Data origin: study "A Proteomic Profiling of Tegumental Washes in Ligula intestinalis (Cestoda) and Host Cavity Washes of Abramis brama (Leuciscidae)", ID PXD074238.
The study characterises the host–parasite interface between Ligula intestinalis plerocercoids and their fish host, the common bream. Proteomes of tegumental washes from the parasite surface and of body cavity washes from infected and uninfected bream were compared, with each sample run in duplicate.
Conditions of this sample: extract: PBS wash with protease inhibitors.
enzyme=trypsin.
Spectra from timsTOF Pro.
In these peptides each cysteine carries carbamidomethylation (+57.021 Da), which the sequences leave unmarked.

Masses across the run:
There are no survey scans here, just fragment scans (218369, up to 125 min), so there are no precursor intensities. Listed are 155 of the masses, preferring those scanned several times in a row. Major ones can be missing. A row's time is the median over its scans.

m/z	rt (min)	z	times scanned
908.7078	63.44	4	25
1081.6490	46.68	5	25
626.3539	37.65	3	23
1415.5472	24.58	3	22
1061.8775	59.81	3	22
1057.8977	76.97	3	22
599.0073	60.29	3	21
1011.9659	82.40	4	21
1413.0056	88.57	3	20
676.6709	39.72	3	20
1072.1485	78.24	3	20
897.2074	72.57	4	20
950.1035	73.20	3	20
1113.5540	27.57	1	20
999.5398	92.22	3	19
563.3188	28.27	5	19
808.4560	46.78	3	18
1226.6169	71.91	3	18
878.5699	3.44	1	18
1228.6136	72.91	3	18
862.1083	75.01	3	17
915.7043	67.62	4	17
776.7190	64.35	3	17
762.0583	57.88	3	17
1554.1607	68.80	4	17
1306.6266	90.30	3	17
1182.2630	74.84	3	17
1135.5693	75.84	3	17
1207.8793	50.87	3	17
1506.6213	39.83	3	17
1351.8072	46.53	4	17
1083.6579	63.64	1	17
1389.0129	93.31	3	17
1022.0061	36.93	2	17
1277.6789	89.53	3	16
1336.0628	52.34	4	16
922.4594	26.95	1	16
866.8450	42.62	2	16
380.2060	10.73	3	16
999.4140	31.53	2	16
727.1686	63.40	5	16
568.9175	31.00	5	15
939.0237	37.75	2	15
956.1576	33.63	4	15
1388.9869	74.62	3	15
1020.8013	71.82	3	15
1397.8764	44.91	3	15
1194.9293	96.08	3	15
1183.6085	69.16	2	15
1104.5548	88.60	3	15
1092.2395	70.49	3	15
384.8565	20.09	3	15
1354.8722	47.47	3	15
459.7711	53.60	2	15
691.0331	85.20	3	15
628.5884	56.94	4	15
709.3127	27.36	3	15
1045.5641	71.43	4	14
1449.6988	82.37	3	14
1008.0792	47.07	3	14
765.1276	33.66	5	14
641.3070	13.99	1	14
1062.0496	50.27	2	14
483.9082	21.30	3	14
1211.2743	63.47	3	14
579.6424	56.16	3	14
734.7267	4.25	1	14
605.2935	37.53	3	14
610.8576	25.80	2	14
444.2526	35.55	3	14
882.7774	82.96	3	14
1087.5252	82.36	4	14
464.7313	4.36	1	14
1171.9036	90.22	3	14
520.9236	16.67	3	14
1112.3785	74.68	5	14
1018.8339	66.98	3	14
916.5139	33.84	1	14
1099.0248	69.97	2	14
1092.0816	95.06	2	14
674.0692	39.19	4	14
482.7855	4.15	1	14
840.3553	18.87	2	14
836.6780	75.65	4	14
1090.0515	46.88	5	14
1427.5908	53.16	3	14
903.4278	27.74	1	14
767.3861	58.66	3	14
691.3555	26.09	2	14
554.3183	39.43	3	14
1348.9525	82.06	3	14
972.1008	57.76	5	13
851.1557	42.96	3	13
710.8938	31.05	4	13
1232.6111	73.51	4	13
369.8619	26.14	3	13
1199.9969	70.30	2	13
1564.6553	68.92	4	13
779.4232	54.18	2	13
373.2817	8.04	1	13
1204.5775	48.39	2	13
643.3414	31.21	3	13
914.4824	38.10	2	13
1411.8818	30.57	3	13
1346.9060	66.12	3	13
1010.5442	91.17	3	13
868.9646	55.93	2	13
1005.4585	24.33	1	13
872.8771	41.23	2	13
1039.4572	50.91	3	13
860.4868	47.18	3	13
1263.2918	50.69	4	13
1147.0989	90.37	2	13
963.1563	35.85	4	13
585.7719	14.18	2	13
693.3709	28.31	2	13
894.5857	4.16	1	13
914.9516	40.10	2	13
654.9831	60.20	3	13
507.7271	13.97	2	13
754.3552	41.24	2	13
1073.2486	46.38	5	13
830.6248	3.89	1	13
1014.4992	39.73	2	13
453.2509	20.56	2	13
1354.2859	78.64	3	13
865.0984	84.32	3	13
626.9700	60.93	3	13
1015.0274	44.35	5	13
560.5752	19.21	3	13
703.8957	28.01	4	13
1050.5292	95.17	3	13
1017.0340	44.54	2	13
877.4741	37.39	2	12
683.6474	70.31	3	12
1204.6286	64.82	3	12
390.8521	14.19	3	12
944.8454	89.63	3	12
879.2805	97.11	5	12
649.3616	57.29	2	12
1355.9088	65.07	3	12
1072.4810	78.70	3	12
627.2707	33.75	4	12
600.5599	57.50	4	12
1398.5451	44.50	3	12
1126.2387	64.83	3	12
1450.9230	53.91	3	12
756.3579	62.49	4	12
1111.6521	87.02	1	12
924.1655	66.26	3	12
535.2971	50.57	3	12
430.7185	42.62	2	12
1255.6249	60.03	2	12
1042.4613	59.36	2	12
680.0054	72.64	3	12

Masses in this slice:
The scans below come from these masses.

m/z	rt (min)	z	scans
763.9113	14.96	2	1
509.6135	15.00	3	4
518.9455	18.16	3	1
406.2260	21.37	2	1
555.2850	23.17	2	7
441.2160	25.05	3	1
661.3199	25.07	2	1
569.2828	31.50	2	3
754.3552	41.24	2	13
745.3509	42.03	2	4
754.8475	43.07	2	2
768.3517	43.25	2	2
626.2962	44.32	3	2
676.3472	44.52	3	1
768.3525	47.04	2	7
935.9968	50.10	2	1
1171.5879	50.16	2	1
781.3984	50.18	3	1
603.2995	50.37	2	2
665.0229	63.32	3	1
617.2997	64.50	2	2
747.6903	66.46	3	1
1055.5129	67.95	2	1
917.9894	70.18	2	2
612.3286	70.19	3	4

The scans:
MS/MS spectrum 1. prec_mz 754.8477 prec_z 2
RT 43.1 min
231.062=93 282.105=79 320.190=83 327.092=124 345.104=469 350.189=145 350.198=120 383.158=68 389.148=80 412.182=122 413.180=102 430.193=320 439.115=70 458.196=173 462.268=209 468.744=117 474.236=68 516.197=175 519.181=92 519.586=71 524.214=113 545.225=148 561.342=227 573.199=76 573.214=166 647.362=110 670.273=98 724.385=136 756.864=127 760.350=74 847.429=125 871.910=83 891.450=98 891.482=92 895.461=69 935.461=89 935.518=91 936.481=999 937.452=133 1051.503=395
Sequence: GGDDLDPN(+0.98)YVLSSR
Reliability: about even
Other candidates: GGDDLDPN(+0.98)YVISSR [about even]
Peaks accounted for (best match):
- 231.062: int DD
- 327.092: b4-H2O
- 345.104: b4
- 430.193: a5
- 458.196: b5
- 462.268: y4
- 468.744: y8^2
- 545.225: a6
- 561.342: y5
- 573.214: b6
- 670.273: b7
- 724.385: y6
- 936.481: y8
- 1051.503: y9

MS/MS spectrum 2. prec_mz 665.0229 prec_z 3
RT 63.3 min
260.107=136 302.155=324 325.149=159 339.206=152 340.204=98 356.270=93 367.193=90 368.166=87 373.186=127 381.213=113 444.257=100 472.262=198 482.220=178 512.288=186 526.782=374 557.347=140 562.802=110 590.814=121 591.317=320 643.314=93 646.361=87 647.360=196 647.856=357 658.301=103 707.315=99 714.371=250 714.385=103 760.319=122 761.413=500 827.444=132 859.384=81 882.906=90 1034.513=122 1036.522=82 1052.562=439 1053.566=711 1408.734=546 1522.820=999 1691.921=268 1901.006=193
Sequence: LGMAVLDLGAPQLAMHSIR
Reliability: almost certain
Peaks accounted for:
- 260.107: int GMA
- 302.155: b3
- 373.186: b4
- 472.262: b5
- 512.288: y4
- 526.782: y9^2
- 590.814: y11^2
- 647.360: y12^2
- 714.371: y6
- 761.413: y14^2
- 827.444: y7
- 1052.562: y9
- 1408.734: y13
- 1691.921: y16

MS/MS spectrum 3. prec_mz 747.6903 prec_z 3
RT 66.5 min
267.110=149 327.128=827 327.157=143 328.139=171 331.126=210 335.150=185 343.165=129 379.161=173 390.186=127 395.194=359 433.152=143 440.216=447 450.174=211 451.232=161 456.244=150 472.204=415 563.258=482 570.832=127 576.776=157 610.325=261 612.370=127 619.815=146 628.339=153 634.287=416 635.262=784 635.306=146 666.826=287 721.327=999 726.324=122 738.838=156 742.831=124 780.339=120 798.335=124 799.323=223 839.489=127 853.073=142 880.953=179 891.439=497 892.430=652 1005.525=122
Sequence: (+42.01)-VDSQYYLPNDIGISALDCR
Reliability: almost certain
Peaks accounted for:
- 327.128: int PND
- 331.126: int DSQ
- 335.150: y2
- 379.161: int SQY
- 433.152: y3-NH3
- 440.216: int YYL
- 450.174: y3
- 472.204: b4
- 563.258: y4
- 634.287: y5
- 635.262: b5
- 721.327: y6
- 798.335: b6
- 891.439: y8

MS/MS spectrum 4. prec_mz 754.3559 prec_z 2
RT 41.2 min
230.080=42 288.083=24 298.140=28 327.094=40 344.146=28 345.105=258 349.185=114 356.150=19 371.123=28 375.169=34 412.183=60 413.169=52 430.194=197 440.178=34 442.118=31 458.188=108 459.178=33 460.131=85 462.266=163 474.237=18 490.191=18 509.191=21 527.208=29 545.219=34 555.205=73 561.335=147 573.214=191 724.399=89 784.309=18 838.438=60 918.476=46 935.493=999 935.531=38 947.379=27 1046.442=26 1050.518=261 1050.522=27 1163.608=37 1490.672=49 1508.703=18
Sequence: GGDDLDPNYVLSSR
Reliability: about even
Other candidates: GGDDLDPNYVISSR [about even]
Peaks accounted for (best match):
- 230.080: b3
- 288.083: int GDD
- 327.094: b4-H2O
- 344.146: int DDL
- 345.105: b4
- 349.185: y3
- 375.169: int PNY
- 430.194: a5
- 440.178: b5-H2O
- 458.188: b5
- 462.266: y4
- 474.237: int PNYV
- 490.191: int DPNY
- 545.219: a6
- 555.205: b6-H2O
- 561.335: y5
- 573.214: b6
- 724.399: y6
- 784.309: b8
- 838.438: y7
- 918.476: y8-NH3
- 935.493: y8
- 947.379: b9
- 1046.442: b10
- 1050.522: y9
- 1163.608: y10

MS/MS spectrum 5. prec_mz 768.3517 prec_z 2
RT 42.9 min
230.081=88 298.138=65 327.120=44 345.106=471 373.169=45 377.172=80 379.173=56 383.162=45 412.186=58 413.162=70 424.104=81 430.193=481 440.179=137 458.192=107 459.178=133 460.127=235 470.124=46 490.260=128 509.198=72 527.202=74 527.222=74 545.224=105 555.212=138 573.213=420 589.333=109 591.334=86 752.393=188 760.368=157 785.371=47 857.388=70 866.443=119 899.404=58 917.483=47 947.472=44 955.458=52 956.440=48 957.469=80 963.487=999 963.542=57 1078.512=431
Sequence: GGDDLDPNYVLS(+27.99)SR
Reliability: less likely
Other candidates: GGDDLDPNYVIS(+27.99)SR [less likely]; GGDDLDPNYVLSS(+27.99)R [less likely]
Peaks accounted for (best match):
- 230.081: b3
- 345.106: b4
- 377.172: y3
- 430.193: a5
- 440.179: b5-H2O
- 458.192: b5
- 490.260: y4
- 545.224: a6
- 555.212: b6-H2O
- 573.213: b6
- 589.333: y5
- 752.393: y6
- 866.443: y7
- 963.487: y8
- 1078.512: y9

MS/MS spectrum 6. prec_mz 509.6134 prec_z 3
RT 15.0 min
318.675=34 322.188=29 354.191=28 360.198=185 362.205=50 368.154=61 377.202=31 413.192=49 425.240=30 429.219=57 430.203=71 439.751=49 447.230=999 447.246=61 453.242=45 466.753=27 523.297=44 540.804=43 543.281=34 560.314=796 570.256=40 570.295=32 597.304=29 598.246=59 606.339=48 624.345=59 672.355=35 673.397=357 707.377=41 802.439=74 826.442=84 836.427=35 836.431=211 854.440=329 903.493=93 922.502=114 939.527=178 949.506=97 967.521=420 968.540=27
Sequence: KKHETTELISANR
Reliability: almost certain
Peaks accounted for:
- 354.191: b6-H2O^2
- 360.198: y3
- 368.154: int HET
- 429.219: y4-H2O
- 430.203: y4-NH3
- 447.230: y4
- 523.297: b4
- 540.804: b9^2
- 560.314: y5
- 606.339: b5-H2O
- 624.345: b5
- 673.397: y6
- 707.377: b6-H2O
- 802.439: y7
- 826.442: a7
- 836.427: b7-H2O
- 854.440: b7
- 903.493: y8
- 939.527: a8
- 949.506: b8-H2O
- 967.521: b8

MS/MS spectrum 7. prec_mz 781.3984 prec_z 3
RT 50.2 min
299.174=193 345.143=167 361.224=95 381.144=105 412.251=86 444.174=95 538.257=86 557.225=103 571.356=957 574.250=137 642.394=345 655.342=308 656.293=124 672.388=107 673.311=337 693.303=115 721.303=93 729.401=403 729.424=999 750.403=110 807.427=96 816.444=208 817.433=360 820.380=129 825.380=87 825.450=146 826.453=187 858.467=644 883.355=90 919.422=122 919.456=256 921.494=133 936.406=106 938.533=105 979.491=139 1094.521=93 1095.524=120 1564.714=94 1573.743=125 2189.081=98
Sequence: VQAINELGLSDESQESAPLSVR
Reliability: highly likely
Peaks accounted for:
- 299.174: b3
- 345.143: int ESQ
- 361.224: y3
- 412.251: b4
- 571.356: y5
- 642.394: y6
- 655.342: b6
- 729.424: y7
- 750.403: b7-H2O
- 807.427: b8-H2O
- 825.450: b8
- 858.467: y8
- 921.494: b9-NH3
- 938.533: b9

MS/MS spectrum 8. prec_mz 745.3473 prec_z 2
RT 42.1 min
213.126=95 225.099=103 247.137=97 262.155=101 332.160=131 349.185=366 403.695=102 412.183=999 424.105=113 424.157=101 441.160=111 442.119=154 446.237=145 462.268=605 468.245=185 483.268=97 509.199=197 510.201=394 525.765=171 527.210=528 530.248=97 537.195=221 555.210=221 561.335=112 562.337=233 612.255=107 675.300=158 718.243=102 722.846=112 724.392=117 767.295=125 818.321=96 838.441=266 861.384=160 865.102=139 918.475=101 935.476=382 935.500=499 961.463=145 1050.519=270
Sequence: GGDD(-18.01)LDPNYVLSSR
Reliability: less likely
Other candidates: GGDD(-18.01)LDPNYVISSR [less likely]; GGD(-18.01)DLDPNYVLSSR [less likely]
Peaks accounted for (best match):
- 262.155: y2
- 332.160: y3-NH3
- 349.185: y3
- 441.160: int DD(-18.01)LD
- 462.268: y4
- 468.245: y8^2
- 525.765: y9^2
- 527.210: a6
- 537.195: b6-H2O
- 555.210: b6
- 561.335: y5
- 724.392: y6
- 838.441: y7
- 918.475: y8-NH3
- 935.500: y8
- 1050.519: y9

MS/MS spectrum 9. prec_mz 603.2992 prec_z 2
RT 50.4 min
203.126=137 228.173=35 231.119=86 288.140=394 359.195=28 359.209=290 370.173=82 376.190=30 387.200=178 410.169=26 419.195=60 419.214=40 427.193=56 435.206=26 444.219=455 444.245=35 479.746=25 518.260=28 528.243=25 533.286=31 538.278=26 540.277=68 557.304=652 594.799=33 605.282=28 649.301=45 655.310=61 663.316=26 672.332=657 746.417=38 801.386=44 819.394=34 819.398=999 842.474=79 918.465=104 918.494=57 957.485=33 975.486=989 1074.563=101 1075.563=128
Sequence: MVGVFDIGPDR
Reliability: almost certain
Peaks accounted for:
- 231.119: b2
- 288.140: b3
- 359.209: a4
- 370.173: y3-NH3
- 387.200: b4
- 419.195: int GVFD
- 427.193: y4-NH3
- 444.219: y4
- 540.277: y5-NH3
- 557.304: y5
- 594.799: parent-NH3^2
- 649.301: b6
- 655.310: y6-NH3
- 672.332: y6
- 801.386: b8-H2O
- 819.398: b8
- 918.465: y8
- 957.485: y9-H2O
- 975.486: y9
- 1074.563: y10
- 1075.563: y10 isotope

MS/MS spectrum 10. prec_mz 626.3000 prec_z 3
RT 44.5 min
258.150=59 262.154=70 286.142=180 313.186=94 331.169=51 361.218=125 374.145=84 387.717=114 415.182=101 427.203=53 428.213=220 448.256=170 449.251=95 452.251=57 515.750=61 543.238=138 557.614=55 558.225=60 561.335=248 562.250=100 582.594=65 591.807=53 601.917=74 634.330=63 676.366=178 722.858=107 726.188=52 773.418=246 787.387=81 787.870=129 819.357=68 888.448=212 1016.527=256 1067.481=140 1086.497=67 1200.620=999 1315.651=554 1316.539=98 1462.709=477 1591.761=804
Sequence: unknown

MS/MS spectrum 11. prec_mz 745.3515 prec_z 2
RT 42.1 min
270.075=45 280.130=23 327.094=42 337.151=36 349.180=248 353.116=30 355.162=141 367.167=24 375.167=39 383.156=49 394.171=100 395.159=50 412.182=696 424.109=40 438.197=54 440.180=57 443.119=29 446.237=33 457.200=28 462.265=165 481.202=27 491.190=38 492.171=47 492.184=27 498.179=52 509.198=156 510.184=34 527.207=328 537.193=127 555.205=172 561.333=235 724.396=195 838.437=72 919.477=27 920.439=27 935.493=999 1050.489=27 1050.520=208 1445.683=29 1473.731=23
Sequence: GGD(-18.01)DLDPNYVLSSR
Reliability: less likely
Other candidates: GGD(-18.01)DLDPNYVISSR [less likely]; GGDD(-18.01)LDPNYVLSSR [less likely]
Peaks accounted for (best match):
- 327.094: b4
- 349.180: y3
- 375.167: int PNY
- 383.156: int GD(-18.01)DL
- 412.182: a5
- 440.180: b5
- 462.265: y4
- 527.207: a6
- 537.193: b6-H2O
- 555.205: b6
- 561.333: y5
- 724.396: y6
- 838.437: y7
- 935.493: y8
- 1050.520: y9

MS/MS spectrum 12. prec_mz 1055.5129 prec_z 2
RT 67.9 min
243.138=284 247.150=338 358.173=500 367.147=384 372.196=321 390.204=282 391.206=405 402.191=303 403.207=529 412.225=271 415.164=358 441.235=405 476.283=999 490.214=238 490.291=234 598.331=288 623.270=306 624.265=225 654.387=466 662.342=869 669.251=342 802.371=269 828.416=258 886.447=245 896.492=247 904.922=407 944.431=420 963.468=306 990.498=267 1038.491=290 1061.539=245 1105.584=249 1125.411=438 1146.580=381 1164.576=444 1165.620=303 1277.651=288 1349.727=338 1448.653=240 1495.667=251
Sequence: no reliable match

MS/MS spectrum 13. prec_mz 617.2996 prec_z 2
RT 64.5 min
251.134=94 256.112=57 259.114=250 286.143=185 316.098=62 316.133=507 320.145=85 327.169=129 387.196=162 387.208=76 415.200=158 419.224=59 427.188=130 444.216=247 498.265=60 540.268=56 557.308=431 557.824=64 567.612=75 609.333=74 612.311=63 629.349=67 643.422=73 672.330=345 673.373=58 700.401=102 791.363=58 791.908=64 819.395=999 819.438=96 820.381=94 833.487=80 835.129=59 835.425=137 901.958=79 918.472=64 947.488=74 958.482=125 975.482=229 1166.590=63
Against scan 9, the neutral mass is about 28.00 Da heavier. The peaks in common include that scan's y4, y5, y6, y8 and y9. Moved by the same mass: that scan's b2 to 259.114, b3 to 316.133, b4 to 415.200.
Sequence: (+27.99)-MVGVFDIGPDR
Reliability: highly likely
Peaks accounted for:
- 259.114: b2
- 316.133: b3
- 387.196: y3
- 387.208: a4
- 415.200: b4
- 427.188: y4-NH3
- 444.216: y4
- 540.268: y5-NH3
- 557.308: y5
- 672.330: y6
- 819.395: y7
- 918.472: y8
- 958.482: y9-NH3
- 975.482: y9

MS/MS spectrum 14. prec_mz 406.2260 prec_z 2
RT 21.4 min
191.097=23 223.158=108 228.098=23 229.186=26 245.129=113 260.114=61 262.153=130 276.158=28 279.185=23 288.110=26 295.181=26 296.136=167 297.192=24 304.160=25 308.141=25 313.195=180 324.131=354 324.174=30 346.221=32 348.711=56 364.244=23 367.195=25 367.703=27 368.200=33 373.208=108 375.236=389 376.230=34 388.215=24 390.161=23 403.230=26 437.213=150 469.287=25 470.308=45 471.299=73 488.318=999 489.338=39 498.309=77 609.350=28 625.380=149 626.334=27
Sequence: (+27.99)-SAHLISR
Reliability: highly likely
Peaks accounted for:
- 245.129: y2-NH3
- 262.153: y2
- 296.136: a3
- 313.195: y5^2
- 324.131: b3
- 348.711: y6^2
- 375.236: y3
- 437.213: b4
- 470.308: y4-H2O
- 471.299: y4-NH3
- 488.318: y4
- 625.380: y5

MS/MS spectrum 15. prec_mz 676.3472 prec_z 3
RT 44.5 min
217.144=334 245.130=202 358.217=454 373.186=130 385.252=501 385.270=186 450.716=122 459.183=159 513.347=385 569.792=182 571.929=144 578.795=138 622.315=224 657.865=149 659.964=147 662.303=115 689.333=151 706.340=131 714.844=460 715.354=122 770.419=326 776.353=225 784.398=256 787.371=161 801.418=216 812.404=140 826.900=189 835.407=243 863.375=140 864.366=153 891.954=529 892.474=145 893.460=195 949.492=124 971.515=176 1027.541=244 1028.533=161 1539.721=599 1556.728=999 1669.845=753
Sequence: MILIQDASQGPNMDKPLR
Reliability: highly likely
Peaks accounted for:
- 245.130: b2
- 358.217: b3
- 385.252: y3
- 513.347: y4
- 569.792: y10-NH3^2
- 706.340: y13-NH3^2
- 714.844: y13^2
- 826.900: y15-NH3^2
- 835.407: y15^2
- 891.954: y16^2
- 1027.541: y9
- 1539.721: y14-NH3
- 1556.728: y14
- 1669.845: y15

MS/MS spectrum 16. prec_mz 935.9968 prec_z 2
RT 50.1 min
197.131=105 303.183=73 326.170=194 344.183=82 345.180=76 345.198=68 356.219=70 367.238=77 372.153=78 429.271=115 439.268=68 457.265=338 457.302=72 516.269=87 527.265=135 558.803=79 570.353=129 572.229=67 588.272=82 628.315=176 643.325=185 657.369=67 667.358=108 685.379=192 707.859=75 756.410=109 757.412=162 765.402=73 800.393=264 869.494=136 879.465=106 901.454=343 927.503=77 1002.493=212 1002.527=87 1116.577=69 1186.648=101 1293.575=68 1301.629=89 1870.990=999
Sequence: ITEIIDAITTTATSHQR
Reliability: almost certain
Peaks accounted for:
- 197.131: b2-H2O
- 303.183: y2
- 326.170: b3-H2O
- 344.183: b3
- 356.219: int EII
- 429.271: a4
- 457.265: b4
- 527.265: y4
- 570.353: b5
- 628.315: y5
- 667.358: b6-H2O
- 685.379: b6
- 707.859: y13^2
- 756.410: b7
- 800.393: y7
- 869.494: b8
- 879.465: y16^2
- 901.454: y8
- 1002.493: y9
- 1301.629: y12
- 1870.990: parent

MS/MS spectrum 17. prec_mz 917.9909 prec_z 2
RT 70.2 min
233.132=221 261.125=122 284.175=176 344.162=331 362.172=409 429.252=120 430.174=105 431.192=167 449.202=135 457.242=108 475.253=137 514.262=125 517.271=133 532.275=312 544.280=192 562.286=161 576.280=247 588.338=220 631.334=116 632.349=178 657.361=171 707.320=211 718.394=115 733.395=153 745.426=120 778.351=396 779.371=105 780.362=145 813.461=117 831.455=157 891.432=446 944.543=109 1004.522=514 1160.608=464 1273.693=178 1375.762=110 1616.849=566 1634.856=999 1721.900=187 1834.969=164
Sequence: LSP(+15.99)FTLGVLIAMYEHK
Reliability: more likely than not
Peaks accounted for:
- 284.175: y2
- 344.162: int P(+15.99)FT-H2O
- 362.172: int P(+15.99)FT
- 429.252: int LIAM
- 430.174: int YEH
- 449.202: int SP(+15.99)FT
- 475.253: int P(+15.99)FTL
- 532.275: int P(+15.99)FTLG
- 544.280: b5-H2O
- 562.286: b5
- 576.280: y4
- 657.361: b6-H2O
- 707.320: y5
- 778.351: y6
- 813.461: b8-H2O
- 831.455: b8
- 891.432: y7
- 944.543: b9
- 1004.522: y8
- 1160.608: y10
- 1273.693: y11
- 1616.849: y14-H2O
- 1634.856: y14
- 1721.900: y15
- 1834.969: parent

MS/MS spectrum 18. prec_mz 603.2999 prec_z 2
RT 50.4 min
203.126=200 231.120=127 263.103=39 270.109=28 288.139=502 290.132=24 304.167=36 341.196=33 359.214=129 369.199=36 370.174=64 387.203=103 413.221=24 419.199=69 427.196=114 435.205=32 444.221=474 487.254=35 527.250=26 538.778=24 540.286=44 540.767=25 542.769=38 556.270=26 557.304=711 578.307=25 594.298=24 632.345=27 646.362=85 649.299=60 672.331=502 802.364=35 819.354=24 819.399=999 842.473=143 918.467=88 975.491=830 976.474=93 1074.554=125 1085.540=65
The same precursor as scan 9 and at about the same time. The peaks in common include scan 9's b6, b8, y4, y5, y6, y8, y9 and y10.
Sequence: MVGVFDIGPDR
Reliability: almost certain
Peaks accounted for:
- 231.120: b2
- 263.103: int FD
- 270.109: int GPD
- 288.139: b3
- 304.167: int GVF
- 359.214: a4
- 369.199: b4-H2O
- 370.174: y3-NH3
- 387.203: b4
- 427.196: y4-NH3
- 444.221: y4
- 540.286: y5-NH3
- 557.304: y5
- 594.298: parent-H2O^2
- 649.299: b6
- 672.331: y6
- 802.364: y7-NH3
- 819.399: b8
- 918.467: y8
- 975.491: y9
- 1074.554: y10

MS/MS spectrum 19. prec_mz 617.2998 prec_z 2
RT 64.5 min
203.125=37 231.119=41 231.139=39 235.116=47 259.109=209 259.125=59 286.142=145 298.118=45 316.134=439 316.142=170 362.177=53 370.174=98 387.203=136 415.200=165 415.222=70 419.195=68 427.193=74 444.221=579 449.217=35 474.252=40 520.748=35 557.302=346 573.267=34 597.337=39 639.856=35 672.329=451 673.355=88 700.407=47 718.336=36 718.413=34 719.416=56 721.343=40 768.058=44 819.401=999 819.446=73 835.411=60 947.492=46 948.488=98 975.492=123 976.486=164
The same precursor as scan 13 and at about the same time. Shared peaks include that scan's b3, b4, y3, y4, y5, y6, y7 and y9.
Sequence: (+27.99)-MVGVFDIGPDR
Reliability: highly likely
Peaks accounted for:
- 231.119: a2
- 259.109: b2
- 286.142: int DIG
- 298.118: b3-H2O
- 316.134: b3
- 370.174: y3-NH3
- 387.203: y3
- 415.200: b4
- 419.195: int GVFD
- 427.193: y4-NH3
- 444.221: y4
- 557.302: y5
- 672.329: y6
- 819.401: y7
- 975.492: y9

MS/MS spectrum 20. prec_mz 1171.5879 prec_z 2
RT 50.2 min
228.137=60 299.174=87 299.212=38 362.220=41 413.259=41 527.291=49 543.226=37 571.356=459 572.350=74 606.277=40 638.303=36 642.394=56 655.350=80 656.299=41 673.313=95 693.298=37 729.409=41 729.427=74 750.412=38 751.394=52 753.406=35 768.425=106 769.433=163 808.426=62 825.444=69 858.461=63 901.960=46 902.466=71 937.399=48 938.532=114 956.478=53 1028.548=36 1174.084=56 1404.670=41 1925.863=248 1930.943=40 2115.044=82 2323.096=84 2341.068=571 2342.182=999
The same neutral mass as scan 7, in a different charge state and at about the same time. The peaks in common include scan 7's b3, b6, b8, b9, y5, y6, y7 and y8.
Sequence: VQAINELGLSDESQESAPLSVR
Reliability: almost certain
Peaks accounted for:
- 228.137: b2
- 299.174: b3
- 571.356: y5
- 638.303: b6-NH3
- 642.394: y6
- 655.350: b6
- 729.427: y7
- 750.412: b7-H2O
- 751.394: b7-NH3
- 768.425: b7
- 808.426: b8-NH3
- 825.444: b8
- 858.461: y8
- 938.532: b9
- 1404.670: y13
- 1930.943: y18
- 2115.044: y20
- 2342.182: parent

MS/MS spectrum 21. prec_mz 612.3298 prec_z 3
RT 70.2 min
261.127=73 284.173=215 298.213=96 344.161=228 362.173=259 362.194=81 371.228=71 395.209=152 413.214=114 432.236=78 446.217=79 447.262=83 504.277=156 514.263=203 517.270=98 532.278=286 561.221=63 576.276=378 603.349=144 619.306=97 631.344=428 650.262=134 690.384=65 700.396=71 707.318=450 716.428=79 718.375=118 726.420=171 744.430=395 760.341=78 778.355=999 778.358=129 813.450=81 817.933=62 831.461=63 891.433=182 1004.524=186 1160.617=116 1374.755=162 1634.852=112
Sequence: LSP(+15.99)FTLGVLIAMYEHK
Reliability: more likely than not
Peaks accounted for:
- 284.173: y2
- 298.213: int LIA
- 344.161: int P(+15.99)FT-H2O
- 362.173: int P(+15.99)FT
- 371.228: int TLGV
- 395.209: y3-H2O
- 413.214: y3
- 446.217: y7^2
- 532.278: int P(+15.99)FTLG
- 576.276: y4
- 631.344: int P(+15.99)FTLGV
- 707.318: y5
- 760.341: y6-H2O
- 778.355: y6
- 813.450: b8-H2O
- 817.933: y14^2
- 831.461: b8
- 891.433: y7
- 1004.524: y8
- 1160.617: y10
- 1374.755: y12
- 1634.852: y14

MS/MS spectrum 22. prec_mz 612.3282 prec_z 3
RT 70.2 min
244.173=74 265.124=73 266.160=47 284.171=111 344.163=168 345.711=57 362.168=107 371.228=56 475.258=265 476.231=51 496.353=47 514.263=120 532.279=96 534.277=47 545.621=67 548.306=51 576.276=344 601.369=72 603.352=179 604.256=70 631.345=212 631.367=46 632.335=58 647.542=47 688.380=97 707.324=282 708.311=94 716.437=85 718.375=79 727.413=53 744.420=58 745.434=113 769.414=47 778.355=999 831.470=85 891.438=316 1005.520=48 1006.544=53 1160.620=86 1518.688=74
Sequence: LSP(+15.99)FTLGVLIAMYEHK
Reliability: less likely
Peaks accounted for:
- 266.160: y2-H2O
- 284.171: y2
- 344.163: int P(+15.99)FT-H2O
- 362.168: int P(+15.99)FT
- 371.228: int TLGV
- 475.258: int P(+15.99)FTL
- 532.279: int P(+15.99)FTLG
- 545.621: y14^3
- 576.276: y4
- 631.345: int P(+15.99)FTLGV
- 707.324: y5
- 778.355: y6
- 831.470: b8
- 891.438: y7
- 1160.620: y10

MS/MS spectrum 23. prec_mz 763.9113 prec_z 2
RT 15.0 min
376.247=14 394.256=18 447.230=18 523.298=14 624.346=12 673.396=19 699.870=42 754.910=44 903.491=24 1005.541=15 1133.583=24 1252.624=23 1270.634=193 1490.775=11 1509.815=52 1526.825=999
The same neutral mass as scan 6, in a different charge state and at about the same time. Recurring here: that scan's b4, b5, y4, y6 and y8.
Sequence: KKHETTELISANR
Reliability: almost certain
Peaks accounted for:
- 376.247: b3-H2O
- 394.256: b3
- 447.230: y4
- 523.298: b4
- 624.346: b5
- 673.396: y6
- 699.870: y12^2
- 754.910: parent-H2O^2
- 903.491: y8
- 1133.583: y10
- 1252.624: y11-H2O
- 1270.634: y11
- 1526.825: parent

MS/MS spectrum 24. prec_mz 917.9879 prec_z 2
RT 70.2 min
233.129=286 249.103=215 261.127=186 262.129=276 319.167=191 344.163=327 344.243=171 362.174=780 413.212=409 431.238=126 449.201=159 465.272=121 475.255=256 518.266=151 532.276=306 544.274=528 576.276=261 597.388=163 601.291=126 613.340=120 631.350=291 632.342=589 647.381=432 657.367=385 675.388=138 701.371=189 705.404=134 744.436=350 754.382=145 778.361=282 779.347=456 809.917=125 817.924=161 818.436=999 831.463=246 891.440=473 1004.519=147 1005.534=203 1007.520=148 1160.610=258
Sequence: LSP(+15.99)FTLGVLIAMYEHK
Reliability: about even
Peaks accounted for:
- 413.212: y3
- 449.201: int SP(+15.99)FT
- 475.255: int P(+15.99)FTL
- 532.276: int P(+15.99)FTLG
- 544.274: b5-H2O
- 576.276: y4
- 657.367: b6-H2O
- 778.361: y6
- 817.924: y14^2
- 831.463: b8
- 891.440: y7
- 1004.519: y8
- 1160.610: y10

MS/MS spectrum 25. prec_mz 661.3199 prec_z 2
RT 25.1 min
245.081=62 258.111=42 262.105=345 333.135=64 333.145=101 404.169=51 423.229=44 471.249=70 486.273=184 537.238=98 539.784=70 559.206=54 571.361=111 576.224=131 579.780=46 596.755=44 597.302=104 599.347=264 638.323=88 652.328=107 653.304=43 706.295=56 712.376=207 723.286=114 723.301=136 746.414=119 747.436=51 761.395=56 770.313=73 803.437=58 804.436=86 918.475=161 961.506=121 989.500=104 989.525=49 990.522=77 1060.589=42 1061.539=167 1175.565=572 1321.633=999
Sequence: KKNDIFGDAADQ
Reliability: almost certain
Peaks accounted for:
- 245.081: y2-NH3
- 262.105: y2
- 333.145: y3
- 486.273: b4
- 559.206: y6-NH3
- 576.224: y6
- 579.780: b11-NH3^2
- 599.347: b5
- 652.328: parent-H2O^2
- 723.301: y7
- 746.414: b6
- 803.437: b7
- 918.475: b8
- 961.506: a9
- 989.500: b9
- 1175.565: b11
- 1321.633: parent

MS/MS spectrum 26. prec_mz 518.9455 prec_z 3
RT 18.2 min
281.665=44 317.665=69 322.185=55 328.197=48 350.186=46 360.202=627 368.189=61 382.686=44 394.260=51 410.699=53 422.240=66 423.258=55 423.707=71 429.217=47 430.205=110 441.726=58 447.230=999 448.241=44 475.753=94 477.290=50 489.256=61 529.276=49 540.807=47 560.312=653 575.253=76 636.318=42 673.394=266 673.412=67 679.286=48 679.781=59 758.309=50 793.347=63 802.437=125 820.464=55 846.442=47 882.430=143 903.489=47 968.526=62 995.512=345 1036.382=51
Sequence: (+27.99)-KKHETTELISANR
Reliability: about even
Other candidates: KKHET(+27.99)TELISANR [less likely]; KK(+27.99)HETTELISANR [less likely]; K(+27.99)KHETTELISANR [less likely]
Peaks accounted for (best match):
- 317.665: b5-H2O^2
- 328.197: y6-H2O^2
- 360.202: y3
- 368.189: b6-H2O^2
- 394.260: a3
- 429.217: y4-H2O
- 430.205: y4-NH3
- 441.726: b7^2
- 447.230: y4
- 489.256: b8-H2O^2
- 560.312: y5
- 673.394: y6
- 802.437: y7
- 882.430: b7
- 903.489: y8
- 995.512: b8

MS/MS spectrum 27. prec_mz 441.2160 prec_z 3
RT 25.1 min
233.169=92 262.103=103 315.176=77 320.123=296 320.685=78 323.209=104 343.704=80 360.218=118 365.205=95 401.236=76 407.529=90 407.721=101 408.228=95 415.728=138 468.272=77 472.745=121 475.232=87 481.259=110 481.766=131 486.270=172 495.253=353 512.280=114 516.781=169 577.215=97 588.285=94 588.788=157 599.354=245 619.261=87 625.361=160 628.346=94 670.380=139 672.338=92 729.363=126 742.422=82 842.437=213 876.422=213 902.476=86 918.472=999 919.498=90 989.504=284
Same neutral mass as scan 25, in a different charge state and at about the same time. The peaks in common include that scan's b4, b5, b8, b9 and y2.
Sequence: KKNDIFGDAADQ
Reliability: almost certain
Peaks accounted for:
- 262.103: y2
- 320.123: int FGD
- 365.205: b6-NH3^2
- 486.270: b4
- 495.253: b9^2
- 588.285: b11^2
- 599.354: b5
- 918.472: b8
- 989.504: b9

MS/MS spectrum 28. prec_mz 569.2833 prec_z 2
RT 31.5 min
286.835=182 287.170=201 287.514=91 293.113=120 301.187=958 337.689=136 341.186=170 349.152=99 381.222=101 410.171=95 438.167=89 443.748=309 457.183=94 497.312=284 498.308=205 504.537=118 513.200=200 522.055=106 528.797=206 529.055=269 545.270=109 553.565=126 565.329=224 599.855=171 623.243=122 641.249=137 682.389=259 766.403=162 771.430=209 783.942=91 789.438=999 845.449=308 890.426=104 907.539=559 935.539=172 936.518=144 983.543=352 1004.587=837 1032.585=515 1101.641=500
Sequence: (+27.99)-YTYGQPVPGK
Reliability: highly likely
Peaks accounted for:
- 293.113: b2
- 301.187: y3
- 349.152: int YGQ
- 438.167: b3-H2O
- 497.312: y5
- 513.200: b4
- 623.243: b5-H2O
- 641.249: b5
- 682.389: y7
- 845.449: y8

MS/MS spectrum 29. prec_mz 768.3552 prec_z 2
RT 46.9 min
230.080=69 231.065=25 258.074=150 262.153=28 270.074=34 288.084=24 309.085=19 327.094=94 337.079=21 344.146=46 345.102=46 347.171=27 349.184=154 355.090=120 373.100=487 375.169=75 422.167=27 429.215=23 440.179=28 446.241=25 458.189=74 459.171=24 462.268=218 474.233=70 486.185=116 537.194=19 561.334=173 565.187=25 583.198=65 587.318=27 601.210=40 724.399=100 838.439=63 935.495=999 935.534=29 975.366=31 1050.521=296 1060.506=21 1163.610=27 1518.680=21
Sequence: (+27.99)-GGDDLDPNYVLSSR
Reliability: about even
Other candidates: (+27.99)-GGDDLDPNYVISSR [about even]
Peaks accounted for (best match):
- 230.080: a3
- 258.074: b3
- 262.153: y2
- 288.084: int GDD
- 344.146: int DDL
- 345.102: a4
- 349.184: y3
- 355.090: b4-H2O
- 373.100: b4
- 375.169: int PNY
- 458.189: a5
- 459.171: int DDLD
- 462.268: y4
- 474.233: int PNYV
- 486.185: b5
- 561.334: y5
- 583.198: b6-H2O
- 587.318: int PNYVL
- 601.210: b6
- 724.399: y6
- 838.439: y7
- 935.495: y8
- 975.366: b9
- 1050.521: y9
- 1163.610: y10

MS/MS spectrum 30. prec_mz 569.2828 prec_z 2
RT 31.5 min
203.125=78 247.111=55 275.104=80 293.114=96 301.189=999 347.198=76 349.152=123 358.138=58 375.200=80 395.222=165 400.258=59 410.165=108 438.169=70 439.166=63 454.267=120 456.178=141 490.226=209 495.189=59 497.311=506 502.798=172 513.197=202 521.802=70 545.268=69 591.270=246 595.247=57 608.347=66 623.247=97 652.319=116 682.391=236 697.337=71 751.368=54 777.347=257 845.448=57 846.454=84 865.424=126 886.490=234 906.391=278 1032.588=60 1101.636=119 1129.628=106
Same precursor as scan 28 and at about the same time. Recurring here: that scan's b2, b4, y3, y5, y7 and y8.
Sequence: (+27.99)-YTYGQPVPGK
Reliability: highly likely
Peaks accounted for:
- 275.104: b2-H2O
- 293.114: b2
- 301.189: y3
- 349.152: int YGQ
- 400.258: y4
- 438.169: b3-H2O
- 456.178: b3
- 495.189: b4-H2O
- 497.311: y5
- 513.197: b4
- 608.347: y6-NH3
- 623.247: b5-H2O
- 682.391: y7
- 845.448: y8

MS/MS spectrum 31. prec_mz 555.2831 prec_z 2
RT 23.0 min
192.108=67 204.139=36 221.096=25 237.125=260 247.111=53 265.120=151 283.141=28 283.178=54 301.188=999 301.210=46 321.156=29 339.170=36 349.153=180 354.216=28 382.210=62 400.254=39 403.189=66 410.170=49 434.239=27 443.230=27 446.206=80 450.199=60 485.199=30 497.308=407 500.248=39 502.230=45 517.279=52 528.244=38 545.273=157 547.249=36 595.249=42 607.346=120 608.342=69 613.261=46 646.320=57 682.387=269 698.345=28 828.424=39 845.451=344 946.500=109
Against scan 30, this peptide measures about 28.00 Da lighter. Recurring here: scan 30's y3, y4, y5, y7 and y8. Moved by the same mass: that scan's b2 to 265.120, b4 to 485.199.
Sequence: YTYGQPVPGK
Reliability: almost certain
Peaks accounted for:
- 237.125: a2
- 265.120: b2
- 283.141: int GQP
- 283.178: y3-H2O
- 301.188: y3
- 349.153: int YGQ
- 382.210: int GQPV
- 400.254: y4
- 410.170: b3-H2O
- 446.206: int YGQP
- 450.199: int TYGQ
- 485.199: b4
- 497.308: y5
- 595.249: b5-H2O
- 608.342: y6-NH3
- 613.261: b5
- 682.387: y7
- 828.424: y8-NH3
- 845.451: y8
- 946.500: y9

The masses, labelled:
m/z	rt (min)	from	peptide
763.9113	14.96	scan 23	KKHETTELISANR
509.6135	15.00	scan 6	KKHETTELISANR
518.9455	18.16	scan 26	(+27.99)-KKHETTELISANR (site uncertain)
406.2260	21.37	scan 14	(+27.99)-SAHLISR
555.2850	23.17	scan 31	YTYGQPVPGK
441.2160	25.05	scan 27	KKNDIFGDAADQ
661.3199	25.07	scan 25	KKNDIFGDAADQ
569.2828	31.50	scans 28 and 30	(+27.99)-YTYGQPVPGK
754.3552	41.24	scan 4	GGDDLDPNYVLSSR (I or L uncertain)
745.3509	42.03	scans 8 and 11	GGD(-18.01)DLDPNYVLSSR (site uncertain)
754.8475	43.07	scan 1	GGDDLDPN(+0.98)YVLSSR (I or L uncertain)
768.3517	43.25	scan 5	GGDDLDPNYVLS(+27.99)SR (site uncertain)
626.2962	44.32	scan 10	unassigned
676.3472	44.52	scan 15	MILIQDASQGPNMDKPLR
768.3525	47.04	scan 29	(+27.99)-GGDDLDPNYVLSSR (I or L uncertain)
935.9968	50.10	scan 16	ITEIIDAITTTATSHQR
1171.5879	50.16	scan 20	VQAINELGLSDESQESAPLSVR
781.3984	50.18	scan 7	VQAINELGLSDESQESAPLSVR
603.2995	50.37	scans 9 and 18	MVGVFDIGPDR
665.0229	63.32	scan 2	LGMAVLDLGAPQLAMHSIR
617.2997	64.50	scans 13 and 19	(+27.99)-MVGVFDIGPDR
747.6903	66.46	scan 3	(+42.01)-VDSQYYLPNDIGISALDCR
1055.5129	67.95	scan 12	unassigned
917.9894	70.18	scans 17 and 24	LSP(+15.99)FTLGVLIAMYEHK (uncertain)
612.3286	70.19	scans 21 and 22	LSP(+15.99)FTLGVLIAMYEHK (uncertain)